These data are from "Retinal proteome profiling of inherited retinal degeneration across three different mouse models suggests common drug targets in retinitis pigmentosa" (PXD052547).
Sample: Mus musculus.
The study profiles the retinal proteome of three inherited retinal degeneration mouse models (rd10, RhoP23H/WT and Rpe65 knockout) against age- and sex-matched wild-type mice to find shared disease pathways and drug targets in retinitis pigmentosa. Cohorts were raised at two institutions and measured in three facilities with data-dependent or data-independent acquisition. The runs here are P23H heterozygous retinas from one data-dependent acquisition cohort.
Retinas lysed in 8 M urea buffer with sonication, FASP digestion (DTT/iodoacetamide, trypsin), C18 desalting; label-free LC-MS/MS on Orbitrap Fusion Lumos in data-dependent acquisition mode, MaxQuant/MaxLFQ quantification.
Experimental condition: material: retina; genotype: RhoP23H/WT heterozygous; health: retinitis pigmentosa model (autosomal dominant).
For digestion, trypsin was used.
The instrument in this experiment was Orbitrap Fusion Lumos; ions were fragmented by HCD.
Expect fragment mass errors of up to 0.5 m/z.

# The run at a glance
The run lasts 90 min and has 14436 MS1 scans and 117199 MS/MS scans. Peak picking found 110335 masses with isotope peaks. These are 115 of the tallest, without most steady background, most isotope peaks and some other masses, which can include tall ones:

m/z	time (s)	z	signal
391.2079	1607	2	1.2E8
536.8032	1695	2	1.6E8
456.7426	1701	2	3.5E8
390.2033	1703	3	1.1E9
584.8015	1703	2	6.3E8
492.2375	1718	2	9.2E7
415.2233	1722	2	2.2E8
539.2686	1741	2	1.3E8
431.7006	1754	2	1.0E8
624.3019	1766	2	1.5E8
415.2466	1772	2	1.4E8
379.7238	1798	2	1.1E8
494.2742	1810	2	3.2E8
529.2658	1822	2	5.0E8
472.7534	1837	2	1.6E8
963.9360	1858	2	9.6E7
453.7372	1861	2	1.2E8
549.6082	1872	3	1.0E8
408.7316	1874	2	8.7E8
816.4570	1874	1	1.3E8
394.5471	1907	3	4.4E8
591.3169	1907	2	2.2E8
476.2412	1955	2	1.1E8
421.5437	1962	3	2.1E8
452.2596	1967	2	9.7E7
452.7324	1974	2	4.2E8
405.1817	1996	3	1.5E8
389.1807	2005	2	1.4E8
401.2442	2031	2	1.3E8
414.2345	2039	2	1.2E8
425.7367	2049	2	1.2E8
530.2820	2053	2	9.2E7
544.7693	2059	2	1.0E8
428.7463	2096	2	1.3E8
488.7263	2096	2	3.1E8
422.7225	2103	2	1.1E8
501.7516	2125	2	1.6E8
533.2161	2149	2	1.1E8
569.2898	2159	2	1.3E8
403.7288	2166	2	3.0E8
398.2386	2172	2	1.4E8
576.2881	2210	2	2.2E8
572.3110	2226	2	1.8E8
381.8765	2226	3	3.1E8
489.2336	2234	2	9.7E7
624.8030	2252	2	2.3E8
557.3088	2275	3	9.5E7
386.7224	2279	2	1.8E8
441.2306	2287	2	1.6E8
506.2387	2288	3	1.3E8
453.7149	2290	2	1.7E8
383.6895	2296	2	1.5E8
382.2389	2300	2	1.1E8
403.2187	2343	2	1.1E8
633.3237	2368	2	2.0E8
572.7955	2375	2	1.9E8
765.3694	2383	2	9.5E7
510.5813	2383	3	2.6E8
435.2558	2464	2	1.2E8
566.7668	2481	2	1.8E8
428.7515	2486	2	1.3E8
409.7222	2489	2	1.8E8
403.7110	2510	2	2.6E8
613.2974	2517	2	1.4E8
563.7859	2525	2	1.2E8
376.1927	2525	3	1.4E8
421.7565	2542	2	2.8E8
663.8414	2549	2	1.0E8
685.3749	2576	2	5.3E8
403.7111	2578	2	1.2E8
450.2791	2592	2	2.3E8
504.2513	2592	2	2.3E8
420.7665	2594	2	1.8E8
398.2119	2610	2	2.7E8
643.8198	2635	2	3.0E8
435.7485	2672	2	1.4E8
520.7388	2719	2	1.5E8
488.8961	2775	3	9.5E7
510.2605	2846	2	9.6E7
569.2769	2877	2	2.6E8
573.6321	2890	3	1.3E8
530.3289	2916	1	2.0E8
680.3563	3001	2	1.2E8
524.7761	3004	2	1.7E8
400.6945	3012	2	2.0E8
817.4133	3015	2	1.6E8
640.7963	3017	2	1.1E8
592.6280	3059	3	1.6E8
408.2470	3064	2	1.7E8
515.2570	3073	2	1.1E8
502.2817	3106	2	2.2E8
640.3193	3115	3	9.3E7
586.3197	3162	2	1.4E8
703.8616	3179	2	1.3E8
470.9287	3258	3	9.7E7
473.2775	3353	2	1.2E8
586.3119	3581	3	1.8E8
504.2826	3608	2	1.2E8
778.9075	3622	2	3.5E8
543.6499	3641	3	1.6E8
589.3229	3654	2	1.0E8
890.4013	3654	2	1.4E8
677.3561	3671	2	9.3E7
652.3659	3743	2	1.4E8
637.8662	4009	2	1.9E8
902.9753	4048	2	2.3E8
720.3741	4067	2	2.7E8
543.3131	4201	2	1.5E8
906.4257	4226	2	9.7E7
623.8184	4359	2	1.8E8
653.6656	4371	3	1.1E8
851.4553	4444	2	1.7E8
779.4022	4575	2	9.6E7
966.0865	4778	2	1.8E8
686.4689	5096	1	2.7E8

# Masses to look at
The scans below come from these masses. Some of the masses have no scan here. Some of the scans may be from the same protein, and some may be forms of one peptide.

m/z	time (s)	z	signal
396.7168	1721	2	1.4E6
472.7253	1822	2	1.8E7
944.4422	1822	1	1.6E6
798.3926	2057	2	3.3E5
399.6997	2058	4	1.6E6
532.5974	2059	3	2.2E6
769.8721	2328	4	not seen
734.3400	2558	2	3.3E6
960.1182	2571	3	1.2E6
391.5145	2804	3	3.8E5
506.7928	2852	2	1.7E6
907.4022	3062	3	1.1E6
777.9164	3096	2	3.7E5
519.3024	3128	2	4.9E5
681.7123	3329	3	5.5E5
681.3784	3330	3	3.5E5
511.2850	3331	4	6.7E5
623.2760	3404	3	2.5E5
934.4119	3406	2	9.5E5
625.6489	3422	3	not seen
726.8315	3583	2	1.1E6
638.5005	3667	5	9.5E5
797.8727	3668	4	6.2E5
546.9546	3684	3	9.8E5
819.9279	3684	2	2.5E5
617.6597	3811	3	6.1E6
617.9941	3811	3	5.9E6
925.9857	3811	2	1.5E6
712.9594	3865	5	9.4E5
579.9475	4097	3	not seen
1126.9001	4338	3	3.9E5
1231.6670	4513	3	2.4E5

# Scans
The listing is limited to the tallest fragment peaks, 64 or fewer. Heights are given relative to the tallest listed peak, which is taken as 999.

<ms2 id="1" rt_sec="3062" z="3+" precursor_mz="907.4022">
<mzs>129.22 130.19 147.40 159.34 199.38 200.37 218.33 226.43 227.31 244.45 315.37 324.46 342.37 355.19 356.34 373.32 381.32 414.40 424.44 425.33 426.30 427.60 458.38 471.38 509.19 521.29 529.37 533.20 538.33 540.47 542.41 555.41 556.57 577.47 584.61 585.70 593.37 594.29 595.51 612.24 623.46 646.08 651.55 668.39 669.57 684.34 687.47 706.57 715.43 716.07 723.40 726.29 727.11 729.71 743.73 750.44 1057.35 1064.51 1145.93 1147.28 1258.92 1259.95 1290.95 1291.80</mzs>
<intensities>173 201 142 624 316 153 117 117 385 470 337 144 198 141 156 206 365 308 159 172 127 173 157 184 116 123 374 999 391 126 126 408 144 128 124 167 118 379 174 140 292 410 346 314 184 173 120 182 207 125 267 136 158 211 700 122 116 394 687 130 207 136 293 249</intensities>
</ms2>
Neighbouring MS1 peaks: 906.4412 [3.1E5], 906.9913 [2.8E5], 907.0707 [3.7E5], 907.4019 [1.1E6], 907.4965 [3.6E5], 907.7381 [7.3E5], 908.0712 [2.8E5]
Identified fragments: 147.40 y1 | 218.33 y2 | 381.32 y3 | 594.29 y5 | 723.40 y6 | 1064.51 y9 | 646.08 y11^2 | 414.40 b3 | 612.24 b5 | 529.37 b8^2 | 593.37 b9^2 | 129.22 y1-H2O | 130.19 y1-NH3 | 577.47 y5-NH3 | 706.57 b11-H2O^2 or y6-NH3 | 715.43 b11^2 or a6 | 159.34 W immonium
First choice: QREPTMQWQEDPEPEDENVYAK at M+1 (prob. 0.85); other (prob. 0.15)

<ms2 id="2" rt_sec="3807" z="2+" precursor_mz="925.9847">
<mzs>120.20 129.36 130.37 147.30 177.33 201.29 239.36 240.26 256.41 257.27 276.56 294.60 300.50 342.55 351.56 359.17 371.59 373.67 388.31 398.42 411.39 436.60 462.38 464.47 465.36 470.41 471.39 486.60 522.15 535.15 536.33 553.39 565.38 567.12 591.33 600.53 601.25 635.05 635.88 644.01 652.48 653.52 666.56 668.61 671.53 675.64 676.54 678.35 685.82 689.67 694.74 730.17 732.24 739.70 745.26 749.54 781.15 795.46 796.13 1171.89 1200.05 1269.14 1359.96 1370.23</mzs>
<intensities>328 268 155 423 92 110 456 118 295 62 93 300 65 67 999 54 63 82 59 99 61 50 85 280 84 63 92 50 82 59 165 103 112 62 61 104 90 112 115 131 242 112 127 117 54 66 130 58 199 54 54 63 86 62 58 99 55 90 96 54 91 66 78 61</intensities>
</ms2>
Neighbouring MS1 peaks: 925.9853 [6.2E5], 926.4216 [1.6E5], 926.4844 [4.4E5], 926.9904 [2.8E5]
Identified fragments: 147.30 y1 | 294.60 y2 | 351.56 y3 | 464.47 y4 | 565.38 y5 | 652.48 y6 | 256.41 b2 | 553.39 b5 | 666.56 b6 | 795.46 b7 | 462.38 b8^2 | 600.53 b10^2 | 644.01 b11^2 | 694.74 b12^2 | 129.36 y1-H2O | 239.36 b2-NH3 | 536.33 b5-NH3 | 1171.89 a10 | 1359.96 a12 | 120.20 F immonium | 465.36 y4 13C | 653.52 y6 13C
First choice: VRPAELEQFESTIGFK (prob. 0.99)

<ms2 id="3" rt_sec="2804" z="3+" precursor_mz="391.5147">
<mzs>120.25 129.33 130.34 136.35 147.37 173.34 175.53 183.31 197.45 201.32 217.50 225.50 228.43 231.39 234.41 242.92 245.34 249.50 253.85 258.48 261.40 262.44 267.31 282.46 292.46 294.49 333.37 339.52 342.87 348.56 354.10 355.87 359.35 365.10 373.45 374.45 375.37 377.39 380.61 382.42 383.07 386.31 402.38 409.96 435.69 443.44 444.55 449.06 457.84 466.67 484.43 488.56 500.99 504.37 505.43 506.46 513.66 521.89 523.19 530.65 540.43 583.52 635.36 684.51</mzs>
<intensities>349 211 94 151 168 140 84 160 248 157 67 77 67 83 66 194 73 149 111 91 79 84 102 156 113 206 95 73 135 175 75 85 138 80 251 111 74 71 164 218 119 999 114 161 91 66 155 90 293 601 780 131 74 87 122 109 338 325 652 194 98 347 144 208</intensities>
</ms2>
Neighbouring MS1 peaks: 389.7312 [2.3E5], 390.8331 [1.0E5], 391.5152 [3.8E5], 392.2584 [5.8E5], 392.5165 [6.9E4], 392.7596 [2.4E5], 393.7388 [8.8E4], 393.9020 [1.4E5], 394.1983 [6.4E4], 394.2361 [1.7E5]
Identified fragments: 684.51 y6 | 342.87 y6^2 | 386.31 y7^2 | 245.34 b6^2
First choice: EGAGSSGPEEPR (prob. 0.75); other (prob. 0.25)

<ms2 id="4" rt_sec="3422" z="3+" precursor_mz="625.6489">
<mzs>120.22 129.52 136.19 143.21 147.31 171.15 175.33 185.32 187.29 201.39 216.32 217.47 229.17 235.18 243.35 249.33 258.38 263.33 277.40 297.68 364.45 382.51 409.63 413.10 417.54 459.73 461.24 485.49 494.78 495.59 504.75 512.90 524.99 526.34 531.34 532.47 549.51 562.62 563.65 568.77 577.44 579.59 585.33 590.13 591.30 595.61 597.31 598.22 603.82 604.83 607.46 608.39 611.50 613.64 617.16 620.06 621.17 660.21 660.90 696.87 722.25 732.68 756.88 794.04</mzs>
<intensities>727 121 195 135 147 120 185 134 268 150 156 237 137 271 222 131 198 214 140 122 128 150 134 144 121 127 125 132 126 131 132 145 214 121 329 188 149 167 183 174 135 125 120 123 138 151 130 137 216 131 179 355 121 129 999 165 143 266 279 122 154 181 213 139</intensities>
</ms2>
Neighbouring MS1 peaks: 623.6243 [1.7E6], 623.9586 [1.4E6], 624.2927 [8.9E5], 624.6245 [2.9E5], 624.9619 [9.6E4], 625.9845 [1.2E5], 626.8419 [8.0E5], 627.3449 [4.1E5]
Identified fragments: 175.33 y1 | 417.54 y3 | 531.34 y4 | 524.99 y8^2 | 171.15 b2 | 258.38 b3 | 608.39 b12^2 | 617.16 y10-H2O^2 | 607.46 b7-H2O | 143.21 a2 | 620.06 precursor-H2O^3 | 120.22 F immonium
First choice: GLSPAQADSQFLENAK(carb)R (prob. 0.90)

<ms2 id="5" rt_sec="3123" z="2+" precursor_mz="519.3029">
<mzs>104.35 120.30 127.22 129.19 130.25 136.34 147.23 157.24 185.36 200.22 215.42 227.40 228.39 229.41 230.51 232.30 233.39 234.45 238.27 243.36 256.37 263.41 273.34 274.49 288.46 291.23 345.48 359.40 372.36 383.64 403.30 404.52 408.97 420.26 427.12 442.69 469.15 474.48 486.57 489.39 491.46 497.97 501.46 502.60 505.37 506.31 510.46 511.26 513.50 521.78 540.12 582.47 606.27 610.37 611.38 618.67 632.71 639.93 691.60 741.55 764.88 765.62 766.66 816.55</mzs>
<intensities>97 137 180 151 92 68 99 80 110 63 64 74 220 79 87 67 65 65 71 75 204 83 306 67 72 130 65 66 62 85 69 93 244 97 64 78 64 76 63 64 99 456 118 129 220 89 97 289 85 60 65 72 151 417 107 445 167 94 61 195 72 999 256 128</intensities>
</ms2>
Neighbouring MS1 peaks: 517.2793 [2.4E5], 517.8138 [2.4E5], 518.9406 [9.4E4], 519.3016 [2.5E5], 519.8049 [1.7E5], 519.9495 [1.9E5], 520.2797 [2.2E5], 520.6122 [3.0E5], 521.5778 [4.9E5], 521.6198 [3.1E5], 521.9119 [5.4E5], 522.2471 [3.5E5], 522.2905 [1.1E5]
Identified fragments: 147.23 y1 | 291.23 y3 | 404.52 y4 | 505.37 y5 | 618.67 y6 | 765.62 y7 | 383.64 y7^2 | 469.15 y8^2 | 273.34 b2 | 420.26 b3 | 129.19 y1-H2O | 256.37 b2-NH3 | 403.30 b3-NH3 | 510.46 precursor-H2O^2 | 120.30 F immonium | 506.31 y5 13C | 766.66 y7 13C
First choice: TK(carb)FLTLGSK (prob. 0.90)

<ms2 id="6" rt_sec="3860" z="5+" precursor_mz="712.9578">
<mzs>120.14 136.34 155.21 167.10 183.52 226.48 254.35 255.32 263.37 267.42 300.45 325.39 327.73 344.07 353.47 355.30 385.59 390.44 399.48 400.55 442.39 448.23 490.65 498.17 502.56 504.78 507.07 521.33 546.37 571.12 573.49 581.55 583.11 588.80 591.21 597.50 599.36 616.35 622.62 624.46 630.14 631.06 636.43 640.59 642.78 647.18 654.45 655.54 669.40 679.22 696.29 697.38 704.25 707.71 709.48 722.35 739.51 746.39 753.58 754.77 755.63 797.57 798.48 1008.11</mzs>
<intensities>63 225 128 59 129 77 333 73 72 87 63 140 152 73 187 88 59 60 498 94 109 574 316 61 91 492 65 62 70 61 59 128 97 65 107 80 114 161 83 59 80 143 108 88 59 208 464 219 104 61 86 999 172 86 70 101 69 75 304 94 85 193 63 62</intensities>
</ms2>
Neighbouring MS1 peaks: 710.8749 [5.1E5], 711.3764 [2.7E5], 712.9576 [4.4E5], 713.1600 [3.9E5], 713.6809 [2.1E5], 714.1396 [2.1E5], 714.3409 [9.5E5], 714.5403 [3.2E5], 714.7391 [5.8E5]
Identified fragments: 355.30 y3 | 442.39 y4 | 654.45 y6 | 327.73 y6^2 | 753.58 y7 | 254.35 b2 | 669.40 b5 | 448.23 b7^2 | 504.78 b8^2 | 636.43 y6-H2O or b17^3 | 647.18 y19^3 or b11^2 | 136.34 Y immonium | 655.54 y6 13C | 754.77 y7 13C
First choice: RPHDYQ(deam)PLPGMSENPSVYVPGVVSTVVPDSAHK (prob. 0.35); other (prob. 0.65)

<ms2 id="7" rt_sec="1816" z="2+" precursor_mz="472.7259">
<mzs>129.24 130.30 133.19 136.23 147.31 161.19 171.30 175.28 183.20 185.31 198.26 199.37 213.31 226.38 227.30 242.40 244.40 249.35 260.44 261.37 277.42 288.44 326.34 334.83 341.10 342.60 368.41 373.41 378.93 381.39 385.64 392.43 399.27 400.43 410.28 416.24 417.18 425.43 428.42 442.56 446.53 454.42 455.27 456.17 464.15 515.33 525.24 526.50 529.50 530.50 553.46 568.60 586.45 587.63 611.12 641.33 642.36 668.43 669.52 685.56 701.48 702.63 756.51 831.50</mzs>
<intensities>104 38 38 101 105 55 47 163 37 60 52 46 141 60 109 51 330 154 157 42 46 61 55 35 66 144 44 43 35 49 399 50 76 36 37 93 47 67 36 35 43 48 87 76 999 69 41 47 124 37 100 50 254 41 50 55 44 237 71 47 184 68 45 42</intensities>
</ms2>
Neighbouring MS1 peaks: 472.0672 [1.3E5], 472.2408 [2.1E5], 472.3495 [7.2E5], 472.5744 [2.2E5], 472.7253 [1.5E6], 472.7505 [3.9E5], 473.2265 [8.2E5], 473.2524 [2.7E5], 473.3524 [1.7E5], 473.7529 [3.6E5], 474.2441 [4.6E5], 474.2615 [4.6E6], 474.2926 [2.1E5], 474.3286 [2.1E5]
Identified fragments: 175.28 y1 | 288.44 y2 | 385.64 y3 | 529.50 y5 | 586.45 y6 | 701.48 y7 | 244.40 b2 | 416.24 b4 | 368.41 y3-NH3 | 454.42 y4-H2O | 227.30 b2-NH3 | 399.27 b4-NH3 | 455.27 b5-H2O | 464.15 precursor-H2O^2 | 530.50 y5 13C | 587.63 y6 13C | 702.63 y7 13C
First choice: QDDGGSPIR (prob. 0.99)

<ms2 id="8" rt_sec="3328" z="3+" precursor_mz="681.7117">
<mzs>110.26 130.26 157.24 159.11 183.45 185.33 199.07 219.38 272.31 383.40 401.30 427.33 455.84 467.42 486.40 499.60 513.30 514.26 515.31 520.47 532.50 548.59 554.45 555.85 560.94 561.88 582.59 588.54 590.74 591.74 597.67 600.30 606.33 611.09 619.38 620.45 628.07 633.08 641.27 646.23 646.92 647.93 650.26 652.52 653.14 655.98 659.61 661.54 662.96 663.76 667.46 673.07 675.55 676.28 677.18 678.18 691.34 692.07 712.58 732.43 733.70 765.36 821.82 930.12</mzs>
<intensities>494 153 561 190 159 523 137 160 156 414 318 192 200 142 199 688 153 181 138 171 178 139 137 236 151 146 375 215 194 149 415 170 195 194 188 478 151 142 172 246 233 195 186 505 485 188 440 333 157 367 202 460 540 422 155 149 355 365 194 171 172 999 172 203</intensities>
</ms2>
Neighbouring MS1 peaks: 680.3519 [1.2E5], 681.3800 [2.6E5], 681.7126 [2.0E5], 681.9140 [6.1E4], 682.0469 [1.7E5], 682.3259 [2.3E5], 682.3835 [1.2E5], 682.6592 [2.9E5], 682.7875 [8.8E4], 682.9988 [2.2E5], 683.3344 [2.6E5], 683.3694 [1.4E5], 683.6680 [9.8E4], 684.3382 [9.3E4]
Identified fragments: 383.40 y3 | 520.47 y4 | 619.38 y5 | 691.34 y12^2 | 765.36 y13^2 | 620.45 y16^3 | 652.52 y17^3 | 185.33 b2 | 272.31 b3 | 401.30 b4 | 514.26 b5 | 661.54 b6 | 499.60 b9^2 | 555.85 b10^2 | 712.58 b13^2 | 633.08 b17^3 | 130.26 y1-NH3 | 157.24 a2 | 655.98 b12^2 or y11^2 | 732.43 b7 or y6 | 821.82 y14^2 or b15-H2O^2 | 675.55 precursor-H2O^3 | 110.26 H immonium
First choice: SPSELFAQHIVTIVHHVK at M+1 (prob. 0.85); other (prob. 0.15)

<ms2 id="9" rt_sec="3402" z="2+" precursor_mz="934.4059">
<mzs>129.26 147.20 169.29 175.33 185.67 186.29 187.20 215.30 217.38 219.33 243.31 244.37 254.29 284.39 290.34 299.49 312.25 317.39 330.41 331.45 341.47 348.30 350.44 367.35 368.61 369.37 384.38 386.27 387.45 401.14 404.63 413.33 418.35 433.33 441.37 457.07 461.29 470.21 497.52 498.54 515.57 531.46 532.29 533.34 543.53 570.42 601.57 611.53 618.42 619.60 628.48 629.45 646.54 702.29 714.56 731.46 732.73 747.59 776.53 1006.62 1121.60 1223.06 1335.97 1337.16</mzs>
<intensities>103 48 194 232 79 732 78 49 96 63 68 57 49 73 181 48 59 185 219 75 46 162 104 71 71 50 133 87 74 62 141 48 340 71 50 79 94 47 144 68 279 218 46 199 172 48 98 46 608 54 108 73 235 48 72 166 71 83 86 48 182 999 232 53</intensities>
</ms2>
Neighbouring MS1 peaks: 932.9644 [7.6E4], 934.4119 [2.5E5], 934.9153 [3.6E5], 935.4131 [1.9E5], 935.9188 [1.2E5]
Identified fragments: 175.33 y1 | 290.34 y2 | 418.35 y3 | 531.46 y4 | 618.42 y5 | 731.46 y6 | 1006.62 y8 | 1121.60 y9 | 1335.97 y11 | 776.53 y13^2 | 186.29 b2 | 317.39 b3 | 404.63 b4 | 533.34 b5 | 646.54 b6 | 747.59 b7 | 601.57 y5-NH3 | 714.56 y6-NH3 | 169.29 b2-NH3 | 299.49 b3-H2O | 386.27 b4-H2O | 515.57 b5-H2O | 628.48 b6-H2O | 532.29 y4 13C | 619.60 y5 13C | 1337.16 y11 13C
First choice: GQMSEITDDC(cam)LSLQDR (prob. 0.90)

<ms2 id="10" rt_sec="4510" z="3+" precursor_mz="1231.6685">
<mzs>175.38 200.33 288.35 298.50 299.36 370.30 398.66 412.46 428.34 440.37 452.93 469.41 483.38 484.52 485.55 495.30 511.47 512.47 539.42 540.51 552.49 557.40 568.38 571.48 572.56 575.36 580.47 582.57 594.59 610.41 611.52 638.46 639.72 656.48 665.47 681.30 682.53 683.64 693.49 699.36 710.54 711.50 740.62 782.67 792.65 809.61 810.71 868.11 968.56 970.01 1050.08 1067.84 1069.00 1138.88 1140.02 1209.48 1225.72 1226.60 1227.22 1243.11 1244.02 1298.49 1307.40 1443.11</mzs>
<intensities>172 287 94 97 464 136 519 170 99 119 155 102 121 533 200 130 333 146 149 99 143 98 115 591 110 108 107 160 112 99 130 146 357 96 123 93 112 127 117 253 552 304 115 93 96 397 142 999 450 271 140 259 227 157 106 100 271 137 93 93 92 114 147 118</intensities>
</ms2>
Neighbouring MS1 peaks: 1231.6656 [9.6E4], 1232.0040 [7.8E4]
Identified fragments: 175.38 y1 | 288.35 y2 | 484.52 y4 | 571.48 y5 | 699.36 y6 | 968.56 y9 | 1067.84 y10 | 1138.88 y11 | 1243.11 y25^2 | 200.33 b2 | 299.36 b3 | 398.66 b4 | 511.47 b5 | 639.72 b6 | 710.54 b7 | 809.61 b8 | 693.49 b7-NH3 | 792.65 b8-NH3 | 682.53 y6-NH3 or a7 | 485.55 y4 13C | 512.47 b5 13C | 572.56 y5 13C | 711.50 b7 13C | 810.71 b8 13C | 1140.02 y11 13C
First choice: AQVVLQAVTAVQTANTPLSGTTVSESAVTPAQSPVLR at M+1 (prob. 0.60); AQVVLQAVTAVQTAN(deam)TPLSGTTVSESAVTPAQSPVLR (prob. 0.15); AQVVLQAVTAVQ(deam)TANTPLSGTTVSESAVTPAQSPVLR (prob. 0.10); other (prob. 0.15)

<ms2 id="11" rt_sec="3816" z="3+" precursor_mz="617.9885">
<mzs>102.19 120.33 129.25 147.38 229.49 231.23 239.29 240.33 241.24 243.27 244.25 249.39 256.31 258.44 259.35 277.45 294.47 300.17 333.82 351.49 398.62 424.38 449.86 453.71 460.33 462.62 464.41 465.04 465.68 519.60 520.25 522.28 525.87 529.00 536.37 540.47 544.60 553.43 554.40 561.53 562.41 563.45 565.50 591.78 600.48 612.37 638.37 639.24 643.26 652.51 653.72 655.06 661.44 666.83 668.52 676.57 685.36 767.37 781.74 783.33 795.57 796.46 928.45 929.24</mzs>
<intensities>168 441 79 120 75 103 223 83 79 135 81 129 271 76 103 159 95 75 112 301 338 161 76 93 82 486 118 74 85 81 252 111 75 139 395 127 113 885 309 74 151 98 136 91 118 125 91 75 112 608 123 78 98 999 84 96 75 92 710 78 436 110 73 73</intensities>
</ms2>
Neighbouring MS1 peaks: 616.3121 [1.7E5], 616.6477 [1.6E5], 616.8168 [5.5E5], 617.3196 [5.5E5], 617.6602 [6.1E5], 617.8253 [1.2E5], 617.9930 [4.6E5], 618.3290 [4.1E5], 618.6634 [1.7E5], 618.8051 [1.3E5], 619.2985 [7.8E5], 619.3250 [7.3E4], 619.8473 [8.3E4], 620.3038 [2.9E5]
Compared with scan 2, this peptide measures about 0.99 Da heavier. Shared peaks include scan 2's b5, b7, b8^2, y1, y3, y4, y5 and y6.
Identified fragments: 147.38 y1 | 351.49 y3 | 464.41 y4 | 565.50 y5 | 652.51 y6 | 465.04 y8^2 | 256.31 b2 | 424.38 b4 | 553.43 b5 | 277.45 b5^2 | 333.82 b6^2 | 795.57 b7 | 398.62 b7^2 | 462.62 b8^2 | 536.37 b9^2 | 239.29 b2-NH3 | 612.37 precursor-H2O^3 | 120.33 F immonium | 554.40 b5 13C | 796.46 b7 13C
First choice: VRPAELEQ(deam)FESTIGFK (prob. 0.80); VRPAELEQFESTIGFK at M+1 (prob. 0.10)

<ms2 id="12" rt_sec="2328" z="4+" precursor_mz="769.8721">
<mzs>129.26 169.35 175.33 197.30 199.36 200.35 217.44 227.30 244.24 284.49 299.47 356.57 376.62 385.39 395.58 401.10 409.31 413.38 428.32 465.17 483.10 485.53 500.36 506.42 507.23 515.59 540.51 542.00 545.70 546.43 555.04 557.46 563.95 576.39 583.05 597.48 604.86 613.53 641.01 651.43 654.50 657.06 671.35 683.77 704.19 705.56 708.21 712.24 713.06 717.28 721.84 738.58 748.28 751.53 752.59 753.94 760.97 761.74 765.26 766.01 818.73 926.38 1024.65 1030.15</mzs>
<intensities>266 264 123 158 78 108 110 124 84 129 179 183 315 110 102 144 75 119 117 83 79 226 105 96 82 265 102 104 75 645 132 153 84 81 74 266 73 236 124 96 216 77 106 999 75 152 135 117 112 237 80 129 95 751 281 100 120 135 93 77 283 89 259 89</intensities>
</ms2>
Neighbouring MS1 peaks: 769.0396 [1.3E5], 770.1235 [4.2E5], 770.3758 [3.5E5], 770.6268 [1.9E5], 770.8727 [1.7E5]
Identified fragments: 175.33 y1 | 500.36 y4 | 597.48 y5 | 299.47 y5^2 | 654.50 y6 | 751.53 y7 | 376.62 y7^2 | 641.01 y12^2 | 705.56 y13^2 | 818.73 y15^2 | 546.43 y15^3 | 651.43 y18^3 | 1024.65 y19^2 | 683.77 y19^3 | 200.35 b2 | 428.32 b4 | 557.46 b5 | 671.35 b6 | 401.10 b7^2 | 515.59 b9^2 | 563.95 b10^2 | 613.53 b11^2 | 657.06 b12^2 | 721.84 b13^2 | 385.39 y3-H2O | 760.97 b14-H2O^2 or y14-H2O^2 | 752.59 y7 13C
First choice: AKEVENEQTPVSEPEEEKGSQPGPPVER (prob. 0.99)

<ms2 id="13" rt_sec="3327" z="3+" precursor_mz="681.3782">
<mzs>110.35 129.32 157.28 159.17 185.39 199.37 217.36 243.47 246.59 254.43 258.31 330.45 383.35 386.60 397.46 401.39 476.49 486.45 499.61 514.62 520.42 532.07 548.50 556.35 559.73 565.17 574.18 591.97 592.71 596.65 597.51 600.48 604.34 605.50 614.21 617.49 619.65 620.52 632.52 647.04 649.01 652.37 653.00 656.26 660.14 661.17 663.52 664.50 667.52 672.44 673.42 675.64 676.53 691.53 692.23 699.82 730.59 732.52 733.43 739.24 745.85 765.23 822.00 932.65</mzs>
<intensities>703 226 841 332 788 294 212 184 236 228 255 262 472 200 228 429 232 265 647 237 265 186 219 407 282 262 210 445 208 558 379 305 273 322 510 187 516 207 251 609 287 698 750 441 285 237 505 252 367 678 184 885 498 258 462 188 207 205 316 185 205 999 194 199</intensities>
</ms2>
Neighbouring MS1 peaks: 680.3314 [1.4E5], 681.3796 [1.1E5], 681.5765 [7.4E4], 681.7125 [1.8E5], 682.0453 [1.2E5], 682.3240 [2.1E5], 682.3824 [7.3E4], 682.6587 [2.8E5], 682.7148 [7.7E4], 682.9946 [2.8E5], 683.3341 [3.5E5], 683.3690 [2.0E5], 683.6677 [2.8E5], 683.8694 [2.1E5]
Identified fragments: 246.59 y2 | 383.35 y3 | 520.42 y4 | 619.65 y5 | 932.65 y8 | 591.97 y10^2 | 691.53 y12^2 | 765.23 y13^2 | 185.39 b2 | 401.39 b4 | 499.61 b9^2 | 605.50 b11^2 | 129.32 y1-H2O | 157.28 a2 | 486.45 a5 | 514.62 b5 or y9-H2O^2 | 656.26 y11^2 or b12^2 | 732.52 b7 or y6 | 675.64 precursor-H2O^3 | 110.35 H immonium | 620.52 y5 13C
First choice: SPSELFAQHIVTIVHHVK (prob. 0.99)

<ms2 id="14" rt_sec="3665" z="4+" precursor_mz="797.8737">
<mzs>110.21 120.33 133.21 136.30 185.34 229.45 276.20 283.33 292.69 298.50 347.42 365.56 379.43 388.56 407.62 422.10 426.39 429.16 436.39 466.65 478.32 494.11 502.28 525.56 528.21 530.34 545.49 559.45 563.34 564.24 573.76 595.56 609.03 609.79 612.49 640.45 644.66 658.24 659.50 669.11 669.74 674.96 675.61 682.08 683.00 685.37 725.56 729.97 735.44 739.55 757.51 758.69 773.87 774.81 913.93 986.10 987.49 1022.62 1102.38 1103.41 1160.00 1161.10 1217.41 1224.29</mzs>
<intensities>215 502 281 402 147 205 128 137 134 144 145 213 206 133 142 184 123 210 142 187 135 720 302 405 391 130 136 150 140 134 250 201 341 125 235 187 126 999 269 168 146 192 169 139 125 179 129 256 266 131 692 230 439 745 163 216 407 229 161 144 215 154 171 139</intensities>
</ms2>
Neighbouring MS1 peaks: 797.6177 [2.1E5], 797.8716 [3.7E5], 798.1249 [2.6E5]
Identified fragments: 525.56 y4 | 640.45 y5 | 674.96 y12^2 | 725.56 y13^2 | 773.87 y14^2 | 1102.38 y19^2 | 1160.00 y20^2 | 429.16 b3 | 530.34 b4 | 757.51 b7 | 379.43 b7^2 | 774.81 b20^3 | 609.03 b11^2 or y16^3 | 658.24 b6 or y17^3 | 735.44 y6-H2O or y19^3 | 110.21 H immonium | 120.33 F immonium | 136.30 Y immonium | 758.69 b7 13C
First choice: YQHTGAVLDC(cam)AFYDPTHAWSGGLDHQLK at M+1 (prob. 0.85); other (prob. 0.15)

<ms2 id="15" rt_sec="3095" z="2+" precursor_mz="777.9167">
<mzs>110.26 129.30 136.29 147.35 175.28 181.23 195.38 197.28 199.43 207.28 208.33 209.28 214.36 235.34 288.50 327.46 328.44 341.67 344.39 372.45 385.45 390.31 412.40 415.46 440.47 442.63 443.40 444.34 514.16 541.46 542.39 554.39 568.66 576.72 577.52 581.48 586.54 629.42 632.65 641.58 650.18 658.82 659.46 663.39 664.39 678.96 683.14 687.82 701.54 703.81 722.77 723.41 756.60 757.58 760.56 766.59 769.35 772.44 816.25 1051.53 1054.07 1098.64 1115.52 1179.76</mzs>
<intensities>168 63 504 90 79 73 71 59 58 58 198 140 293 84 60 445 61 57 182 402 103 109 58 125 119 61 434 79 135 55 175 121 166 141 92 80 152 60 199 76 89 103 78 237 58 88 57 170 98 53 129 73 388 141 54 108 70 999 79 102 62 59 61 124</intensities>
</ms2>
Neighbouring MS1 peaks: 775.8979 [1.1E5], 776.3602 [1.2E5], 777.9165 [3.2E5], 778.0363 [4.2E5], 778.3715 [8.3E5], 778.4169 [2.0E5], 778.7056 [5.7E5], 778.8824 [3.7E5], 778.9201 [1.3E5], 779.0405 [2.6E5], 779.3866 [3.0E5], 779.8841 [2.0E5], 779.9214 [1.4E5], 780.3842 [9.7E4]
Relative to scan 7, this peptide measures about 610.38 Da heavier. Recurring here: scan 7's y1, y2, y3, y6 and y7.
Identified fragments: 175.28 y1 | 288.50 y2 | 385.45 y3 | 586.54 y6 | 701.54 y7 | 214.36 b2 | 327.46 b3 | 440.47 b4 | 514.16 b9^2 | 1098.64 y10-NH3 | 197.28 b2-NH3 | 722.77 b6-NH3 | 412.40 a4
First choice: VNLIK(carb)QDDGGSPIR (prob. 0.90)

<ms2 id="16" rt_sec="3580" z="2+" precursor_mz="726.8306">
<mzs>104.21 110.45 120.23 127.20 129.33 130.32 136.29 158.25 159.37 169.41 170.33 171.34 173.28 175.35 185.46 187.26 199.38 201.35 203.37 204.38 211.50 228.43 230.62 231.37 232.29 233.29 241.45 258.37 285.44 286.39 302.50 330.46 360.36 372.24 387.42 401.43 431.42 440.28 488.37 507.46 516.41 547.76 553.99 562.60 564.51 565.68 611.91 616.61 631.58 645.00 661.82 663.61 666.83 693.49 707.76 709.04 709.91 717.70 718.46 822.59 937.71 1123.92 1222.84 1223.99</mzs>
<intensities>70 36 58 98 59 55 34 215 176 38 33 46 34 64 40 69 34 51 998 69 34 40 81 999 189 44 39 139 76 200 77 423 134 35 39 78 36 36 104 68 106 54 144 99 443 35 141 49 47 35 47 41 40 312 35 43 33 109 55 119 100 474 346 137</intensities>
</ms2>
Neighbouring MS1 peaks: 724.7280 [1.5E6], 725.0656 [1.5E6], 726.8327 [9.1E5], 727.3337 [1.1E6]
Identified fragments: 175.35 y1 | 360.36 y3 | 507.46 y4 | 564.51 y5 | 693.49 y6 | 822.59 y7 | 937.71 y8 | 1123.92 y9 | 562.60 y9^2 | 1222.84 y10 | 611.91 y10^2 | 231.37 b2 | 330.46 b3 | 516.41 b4 | 631.58 b5 | 158.25 y1-NH3 | 203.37 a2 | 302.50 a3 | 488.37 a4 | 120.23 F immonium | 565.68 y5 13C | 1223.99 y10 13C
First choice: MVVWDEEGFQGR (prob. 0.99)

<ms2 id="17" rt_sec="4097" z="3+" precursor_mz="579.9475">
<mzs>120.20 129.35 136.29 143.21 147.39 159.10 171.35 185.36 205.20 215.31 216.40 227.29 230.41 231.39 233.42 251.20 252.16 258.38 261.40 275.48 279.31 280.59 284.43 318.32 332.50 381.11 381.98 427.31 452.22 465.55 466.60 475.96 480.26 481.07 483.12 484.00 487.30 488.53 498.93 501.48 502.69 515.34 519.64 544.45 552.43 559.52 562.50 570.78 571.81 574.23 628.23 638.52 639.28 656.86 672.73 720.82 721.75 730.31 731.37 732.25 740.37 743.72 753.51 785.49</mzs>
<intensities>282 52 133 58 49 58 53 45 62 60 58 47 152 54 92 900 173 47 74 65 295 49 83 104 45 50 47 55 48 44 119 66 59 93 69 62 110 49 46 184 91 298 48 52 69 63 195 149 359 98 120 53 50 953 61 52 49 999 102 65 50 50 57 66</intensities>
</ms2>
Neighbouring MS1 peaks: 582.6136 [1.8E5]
Identified fragments: 501.48 y4 | 515.34 y8^2 | 571.81 y9^2 | 628.23 y10^2 | 656.86 y11^2 | 730.31 y12^2 | 487.30 y12^3 | 279.31 b2 | 251.20 a2 or y4^2 | 574.23 precursor-H2O^3 | 120.20 F immonium | 136.29 Y immonium
First choice: DYFGLLFQ(deam)DHPEQK (prob. 0.85); other (prob. 0.15)

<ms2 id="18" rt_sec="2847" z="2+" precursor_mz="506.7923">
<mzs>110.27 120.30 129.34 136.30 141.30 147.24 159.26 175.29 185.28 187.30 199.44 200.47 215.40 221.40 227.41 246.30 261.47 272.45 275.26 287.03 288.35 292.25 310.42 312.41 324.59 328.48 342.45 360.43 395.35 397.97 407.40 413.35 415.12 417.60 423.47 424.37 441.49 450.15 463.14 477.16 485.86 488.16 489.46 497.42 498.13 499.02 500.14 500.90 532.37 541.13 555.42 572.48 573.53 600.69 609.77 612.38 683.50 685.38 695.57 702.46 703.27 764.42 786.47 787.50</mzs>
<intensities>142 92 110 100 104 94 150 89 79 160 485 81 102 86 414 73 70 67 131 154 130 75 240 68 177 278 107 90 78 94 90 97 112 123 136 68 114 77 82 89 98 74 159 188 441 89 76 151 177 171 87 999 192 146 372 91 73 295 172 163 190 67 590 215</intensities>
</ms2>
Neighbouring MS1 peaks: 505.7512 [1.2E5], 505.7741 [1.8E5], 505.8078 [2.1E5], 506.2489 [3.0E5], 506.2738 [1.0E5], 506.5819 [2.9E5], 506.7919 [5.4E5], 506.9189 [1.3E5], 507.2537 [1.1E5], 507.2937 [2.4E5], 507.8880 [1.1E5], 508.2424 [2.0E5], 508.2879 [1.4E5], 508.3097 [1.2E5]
Identified fragments: 175.29 y1 | 288.35 y2 | 572.48 y5 | 685.38 y6 | 786.47 y7 | 227.41 b2 | 612.38 b6 | 555.42 y5-NH3 | 199.44 a2 | 498.13 precursor-H2O^2 | 573.53 y5 13C | 787.50 y7 13C
First choice: EPTLGNLLR (prob. 0.85); other (prob. 0.15)

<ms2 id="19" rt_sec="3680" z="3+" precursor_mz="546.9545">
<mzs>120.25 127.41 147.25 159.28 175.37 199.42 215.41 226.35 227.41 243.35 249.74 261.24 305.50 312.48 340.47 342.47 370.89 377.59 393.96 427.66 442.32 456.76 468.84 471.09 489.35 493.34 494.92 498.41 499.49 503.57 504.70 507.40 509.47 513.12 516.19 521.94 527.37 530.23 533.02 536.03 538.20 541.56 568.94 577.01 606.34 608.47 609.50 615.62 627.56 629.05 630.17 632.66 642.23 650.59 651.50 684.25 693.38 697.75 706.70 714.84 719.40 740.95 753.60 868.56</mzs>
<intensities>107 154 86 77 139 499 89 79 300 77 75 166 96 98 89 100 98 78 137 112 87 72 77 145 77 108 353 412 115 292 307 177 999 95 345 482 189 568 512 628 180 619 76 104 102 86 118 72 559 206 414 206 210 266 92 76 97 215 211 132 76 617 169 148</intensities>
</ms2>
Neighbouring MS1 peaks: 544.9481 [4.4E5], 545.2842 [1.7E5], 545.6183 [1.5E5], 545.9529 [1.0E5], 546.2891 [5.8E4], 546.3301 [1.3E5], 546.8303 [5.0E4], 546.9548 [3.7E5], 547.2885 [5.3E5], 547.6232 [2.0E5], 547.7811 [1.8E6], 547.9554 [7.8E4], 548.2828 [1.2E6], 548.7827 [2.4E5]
Identified fragments: 627.56 y12^2 | 498.41 y4 or b5 | 642.23 y6 or b7
First choice: SSLPLGSLNKGSADHR (prob. 0.98)

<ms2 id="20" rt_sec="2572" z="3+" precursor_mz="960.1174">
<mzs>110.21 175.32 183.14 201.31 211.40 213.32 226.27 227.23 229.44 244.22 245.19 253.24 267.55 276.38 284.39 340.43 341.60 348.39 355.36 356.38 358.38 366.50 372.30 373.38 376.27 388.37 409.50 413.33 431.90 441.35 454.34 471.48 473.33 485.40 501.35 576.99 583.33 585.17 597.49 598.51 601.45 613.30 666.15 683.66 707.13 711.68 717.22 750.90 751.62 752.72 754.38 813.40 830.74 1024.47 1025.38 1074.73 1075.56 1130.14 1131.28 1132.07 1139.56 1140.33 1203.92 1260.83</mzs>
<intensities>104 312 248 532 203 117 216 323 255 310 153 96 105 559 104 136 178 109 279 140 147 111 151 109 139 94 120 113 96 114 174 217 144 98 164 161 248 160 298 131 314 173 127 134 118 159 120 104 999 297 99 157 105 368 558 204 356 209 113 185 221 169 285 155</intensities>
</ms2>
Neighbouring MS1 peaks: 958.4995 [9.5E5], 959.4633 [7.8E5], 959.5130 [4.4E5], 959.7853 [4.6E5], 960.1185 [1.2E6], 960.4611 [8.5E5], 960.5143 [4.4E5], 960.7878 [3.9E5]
Compared with scan 12, the neutral mass is about 198.13 Da lighter. The peaks in common include scan 12's y1, y5 and y7.
Identified fragments: 175.32 y1 | 597.49 y5 | 751.62 y7 | 576.99 y11^2 | 1025.38 y19^2 | 1075.56 y20^2 | 358.38 b3 | 601.45 b5 | 454.34 b4-H2O | 201.31 a2 | 598.51 y5 13C | 752.72 y7 13C
First choice: EVENEQTPVSEPEEEKGSQ(deam)PGPPVER (prob. 0.80); other (prob. 0.20)

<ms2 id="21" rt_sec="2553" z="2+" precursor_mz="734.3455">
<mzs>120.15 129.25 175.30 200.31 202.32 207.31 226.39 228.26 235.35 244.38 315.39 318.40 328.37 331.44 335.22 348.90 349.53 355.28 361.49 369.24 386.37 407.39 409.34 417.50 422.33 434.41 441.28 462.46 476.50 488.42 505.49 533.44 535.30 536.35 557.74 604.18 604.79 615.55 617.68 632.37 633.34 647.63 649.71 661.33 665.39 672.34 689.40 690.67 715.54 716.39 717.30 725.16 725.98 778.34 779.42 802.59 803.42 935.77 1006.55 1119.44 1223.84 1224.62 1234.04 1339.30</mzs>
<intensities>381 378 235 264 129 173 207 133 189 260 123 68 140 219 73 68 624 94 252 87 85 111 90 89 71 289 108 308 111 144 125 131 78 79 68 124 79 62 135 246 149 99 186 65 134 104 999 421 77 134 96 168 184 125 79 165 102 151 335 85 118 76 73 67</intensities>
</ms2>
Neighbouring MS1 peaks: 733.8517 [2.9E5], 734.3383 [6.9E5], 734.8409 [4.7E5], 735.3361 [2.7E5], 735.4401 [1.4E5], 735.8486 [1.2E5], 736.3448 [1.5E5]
Identified fragments: 175.30 y1 | 335.22 y2 | 535.30 y4 | 632.37 y5 | 689.40 y6 | 802.59 y7 | 1223.84 y10 | 244.38 b2 | 407.39 b3 | 536.35 b4 | 665.39 b5 | 778.34 b6 | 318.40 y2-NH3 | 615.55 y5-NH3 | 226.39 b2-H2O | 725.16 precursor-H2O^2 | 779.42 b6 13C | 803.42 y7 13C
First choice: KDYEEIGPSIC(cam)R at M+1 (prob. 0.80); other (prob. 0.20)

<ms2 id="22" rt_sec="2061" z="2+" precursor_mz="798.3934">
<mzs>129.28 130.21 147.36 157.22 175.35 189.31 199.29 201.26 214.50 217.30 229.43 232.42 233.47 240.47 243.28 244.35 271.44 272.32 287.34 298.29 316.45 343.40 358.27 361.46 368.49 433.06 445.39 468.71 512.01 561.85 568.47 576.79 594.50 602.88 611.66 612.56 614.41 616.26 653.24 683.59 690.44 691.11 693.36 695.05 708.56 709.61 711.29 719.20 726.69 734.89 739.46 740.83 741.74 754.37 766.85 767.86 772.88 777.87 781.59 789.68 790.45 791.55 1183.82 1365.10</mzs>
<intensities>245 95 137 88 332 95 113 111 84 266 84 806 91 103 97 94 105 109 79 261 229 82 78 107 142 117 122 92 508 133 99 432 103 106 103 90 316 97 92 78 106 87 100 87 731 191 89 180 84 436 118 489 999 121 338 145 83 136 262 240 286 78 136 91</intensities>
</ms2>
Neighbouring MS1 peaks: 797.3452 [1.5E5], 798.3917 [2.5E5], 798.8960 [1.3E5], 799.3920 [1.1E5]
Identified fragments: 175.35 y1 | 232.42 y2 | 361.46 y3 | 611.66 y5 | 708.56 y6 | 433.06 y7^2 | 468.71 y8^2 | 512.01 y9^2 | 576.79 y10^2 | 740.83 y13^2 | 217.30 b2 | 316.45 b3 | 445.39 b4 | 157.22 y1-H2O | 343.40 y3-H2O | 594.50 y5-NH3 | 199.29 b2-H2O | 298.29 b3-H2O | 189.31 a2 | 789.68 precursor-H2O^2 | 709.61 y6 13C
First choice: DTVEESARPHLEGR (prob. 0.99)

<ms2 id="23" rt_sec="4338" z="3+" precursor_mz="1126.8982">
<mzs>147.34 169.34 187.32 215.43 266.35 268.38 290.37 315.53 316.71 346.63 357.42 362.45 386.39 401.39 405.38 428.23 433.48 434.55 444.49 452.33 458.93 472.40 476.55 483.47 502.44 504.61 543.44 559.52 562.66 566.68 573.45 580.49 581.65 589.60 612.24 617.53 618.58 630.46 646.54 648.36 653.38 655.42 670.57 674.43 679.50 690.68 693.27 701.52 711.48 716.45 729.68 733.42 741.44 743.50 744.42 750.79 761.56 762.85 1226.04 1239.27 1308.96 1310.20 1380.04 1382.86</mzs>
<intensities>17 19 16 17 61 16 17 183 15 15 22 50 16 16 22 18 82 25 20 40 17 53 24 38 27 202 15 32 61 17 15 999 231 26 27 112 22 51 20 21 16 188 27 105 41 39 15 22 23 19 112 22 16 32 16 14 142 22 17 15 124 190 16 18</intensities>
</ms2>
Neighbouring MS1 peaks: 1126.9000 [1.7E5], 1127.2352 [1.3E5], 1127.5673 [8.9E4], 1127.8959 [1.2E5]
Identified fragments: 315.53 y3 | 483.47 y5 | 580.49 y6 | 679.50 y7 | 1308.96 y14 | 690.68 y15^2 | 362.45 b3 | 433.48 b4 | 504.61 b5 | 617.53 b6 | 674.43 b7 | 761.56 b8 | 562.66 y6-H2O | 743.50 b8-H2O | 405.38 a4 | 589.60 a6 | 434.55 b4 13C | 581.65 y6 13C | 618.58 b6 13C | 744.42 b8-H2O 13C
First choice: DVFAALGSPAPATGASGQASELAPSTADSAVPPAPAK at M+1 (prob. 0.75); DVFAALGSPAPATGASGQ(deam)ASELAPSTADSAVPPAPAK (prob. 0.10); other (prob. 0.15)
A deamidated peptide is hard to tell from a heavier isotope of the unmodified one.

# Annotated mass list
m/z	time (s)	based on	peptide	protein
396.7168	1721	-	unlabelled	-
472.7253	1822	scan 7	QDDGGSPIR	Ncam1
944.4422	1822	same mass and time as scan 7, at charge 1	QDDGGSPIR	Ncam1
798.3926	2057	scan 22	DTVEESARPHLEGR	Ndufv3
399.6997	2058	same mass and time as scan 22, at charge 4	DTVEESARPHLEGR	Ndufv3
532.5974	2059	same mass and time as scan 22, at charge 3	DTVEESARPHLEGR	Ndufv3
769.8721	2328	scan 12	AKEVENEQTPVSEPEEEKGSQPGPPVER	Epb41l2
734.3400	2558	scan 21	KDYEEIGPSIC(cam)R at M+1 (uncertain)	Actr3, if the peptide is right
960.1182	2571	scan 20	EVENEQTPVSEPEEEKGSQ(deam)PGPPVER (uncertain)	Epb41l2, if the peptide is right
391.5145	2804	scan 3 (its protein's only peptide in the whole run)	EGAGSSGPEEPR (uncertain)	Bin2, if the peptide is right (rests on one peptide)
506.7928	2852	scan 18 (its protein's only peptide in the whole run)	EPTLGNLLR	Fam83d (rests on one peptide)
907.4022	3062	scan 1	QREPTMQWQEDPEPEDENVYAK at M+1	Ndufb11
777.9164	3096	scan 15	VNLIK(carb)QDDGGSPIR	Ncam1
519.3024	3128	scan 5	TK(carb)FLTLGSK	Epb41l2
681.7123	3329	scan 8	SPSELFAQHIVTIVHHVK at M+1	Thrap3
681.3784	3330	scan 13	SPSELFAQHIVTIVHHVK	Thrap3
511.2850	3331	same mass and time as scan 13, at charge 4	SPSELFAQHIVTIVHHVK	Thrap3
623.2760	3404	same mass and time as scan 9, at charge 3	GQMSEITDDC(cam)LSLQDR	Crygb
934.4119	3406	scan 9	GQMSEITDDC(cam)LSLQDR	Crygb
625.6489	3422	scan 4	GLSPAQADSQFLENAK(carb)R	Epb41l2
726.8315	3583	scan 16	MVVWDEEGFQGR	Cryba4
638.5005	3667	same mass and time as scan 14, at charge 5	YQHTGAVLDC(cam)AFYDPTHAWSGGLDHQLK at M+1	Bub3
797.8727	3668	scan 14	YQHTGAVLDC(cam)AFYDPTHAWSGGLDHQLK at M+1	Bub3
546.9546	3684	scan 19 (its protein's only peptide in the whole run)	SSLPLGSLNKGSADHR	Uncharacterized protein (Q3URX4) (rests on one peptide)
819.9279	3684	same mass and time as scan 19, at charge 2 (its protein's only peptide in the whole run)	SSLPLGSLNKGSADHR	Uncharacterized protein (Q3URX4) (rests on one peptide)
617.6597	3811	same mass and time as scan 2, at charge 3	VRPAELEQFESTIGFK	Epb41l2
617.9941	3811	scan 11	VRPAELEQ(deam)FESTIGFK (modification uncertain)	Epb41l2
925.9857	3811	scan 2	VRPAELEQFESTIGFK	Epb41l2
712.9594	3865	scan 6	RPHDYQ(deam)PLPGMSENPSVYVPGVVSTVVPDSAHK (only a guess)	U2af2, if the peptide is right
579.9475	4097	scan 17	DYFGLLFQ(deam)DHPEQK	Epb41l2
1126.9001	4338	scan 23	DVFAALGSPAPATGASGQASELAPSTADSAVPPAPAK at M+1 (uncertain)	a variant or close relative of Ncam1
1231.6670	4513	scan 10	AQVVLQAVTAVQTANTPLSGTTVSESAVTPAQSPVLR at M+1 (modification uncertain)	Ptbp2

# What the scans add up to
- Scans 2, 4, 5, 11, 12 and 17: 5 peptides of Band 4.1-like protein 2 (Epb41l2, O70318). These scans cover residues 27-54, 250-263, 377-393, 452-467 and 499-507 of its 988 residues. Scan 20 may belong here too.
- Scans 7, 15 and 23: 3 peptides of Neural cell adhesion molecule 1 (Ncam1, P13595) or of its close relatives.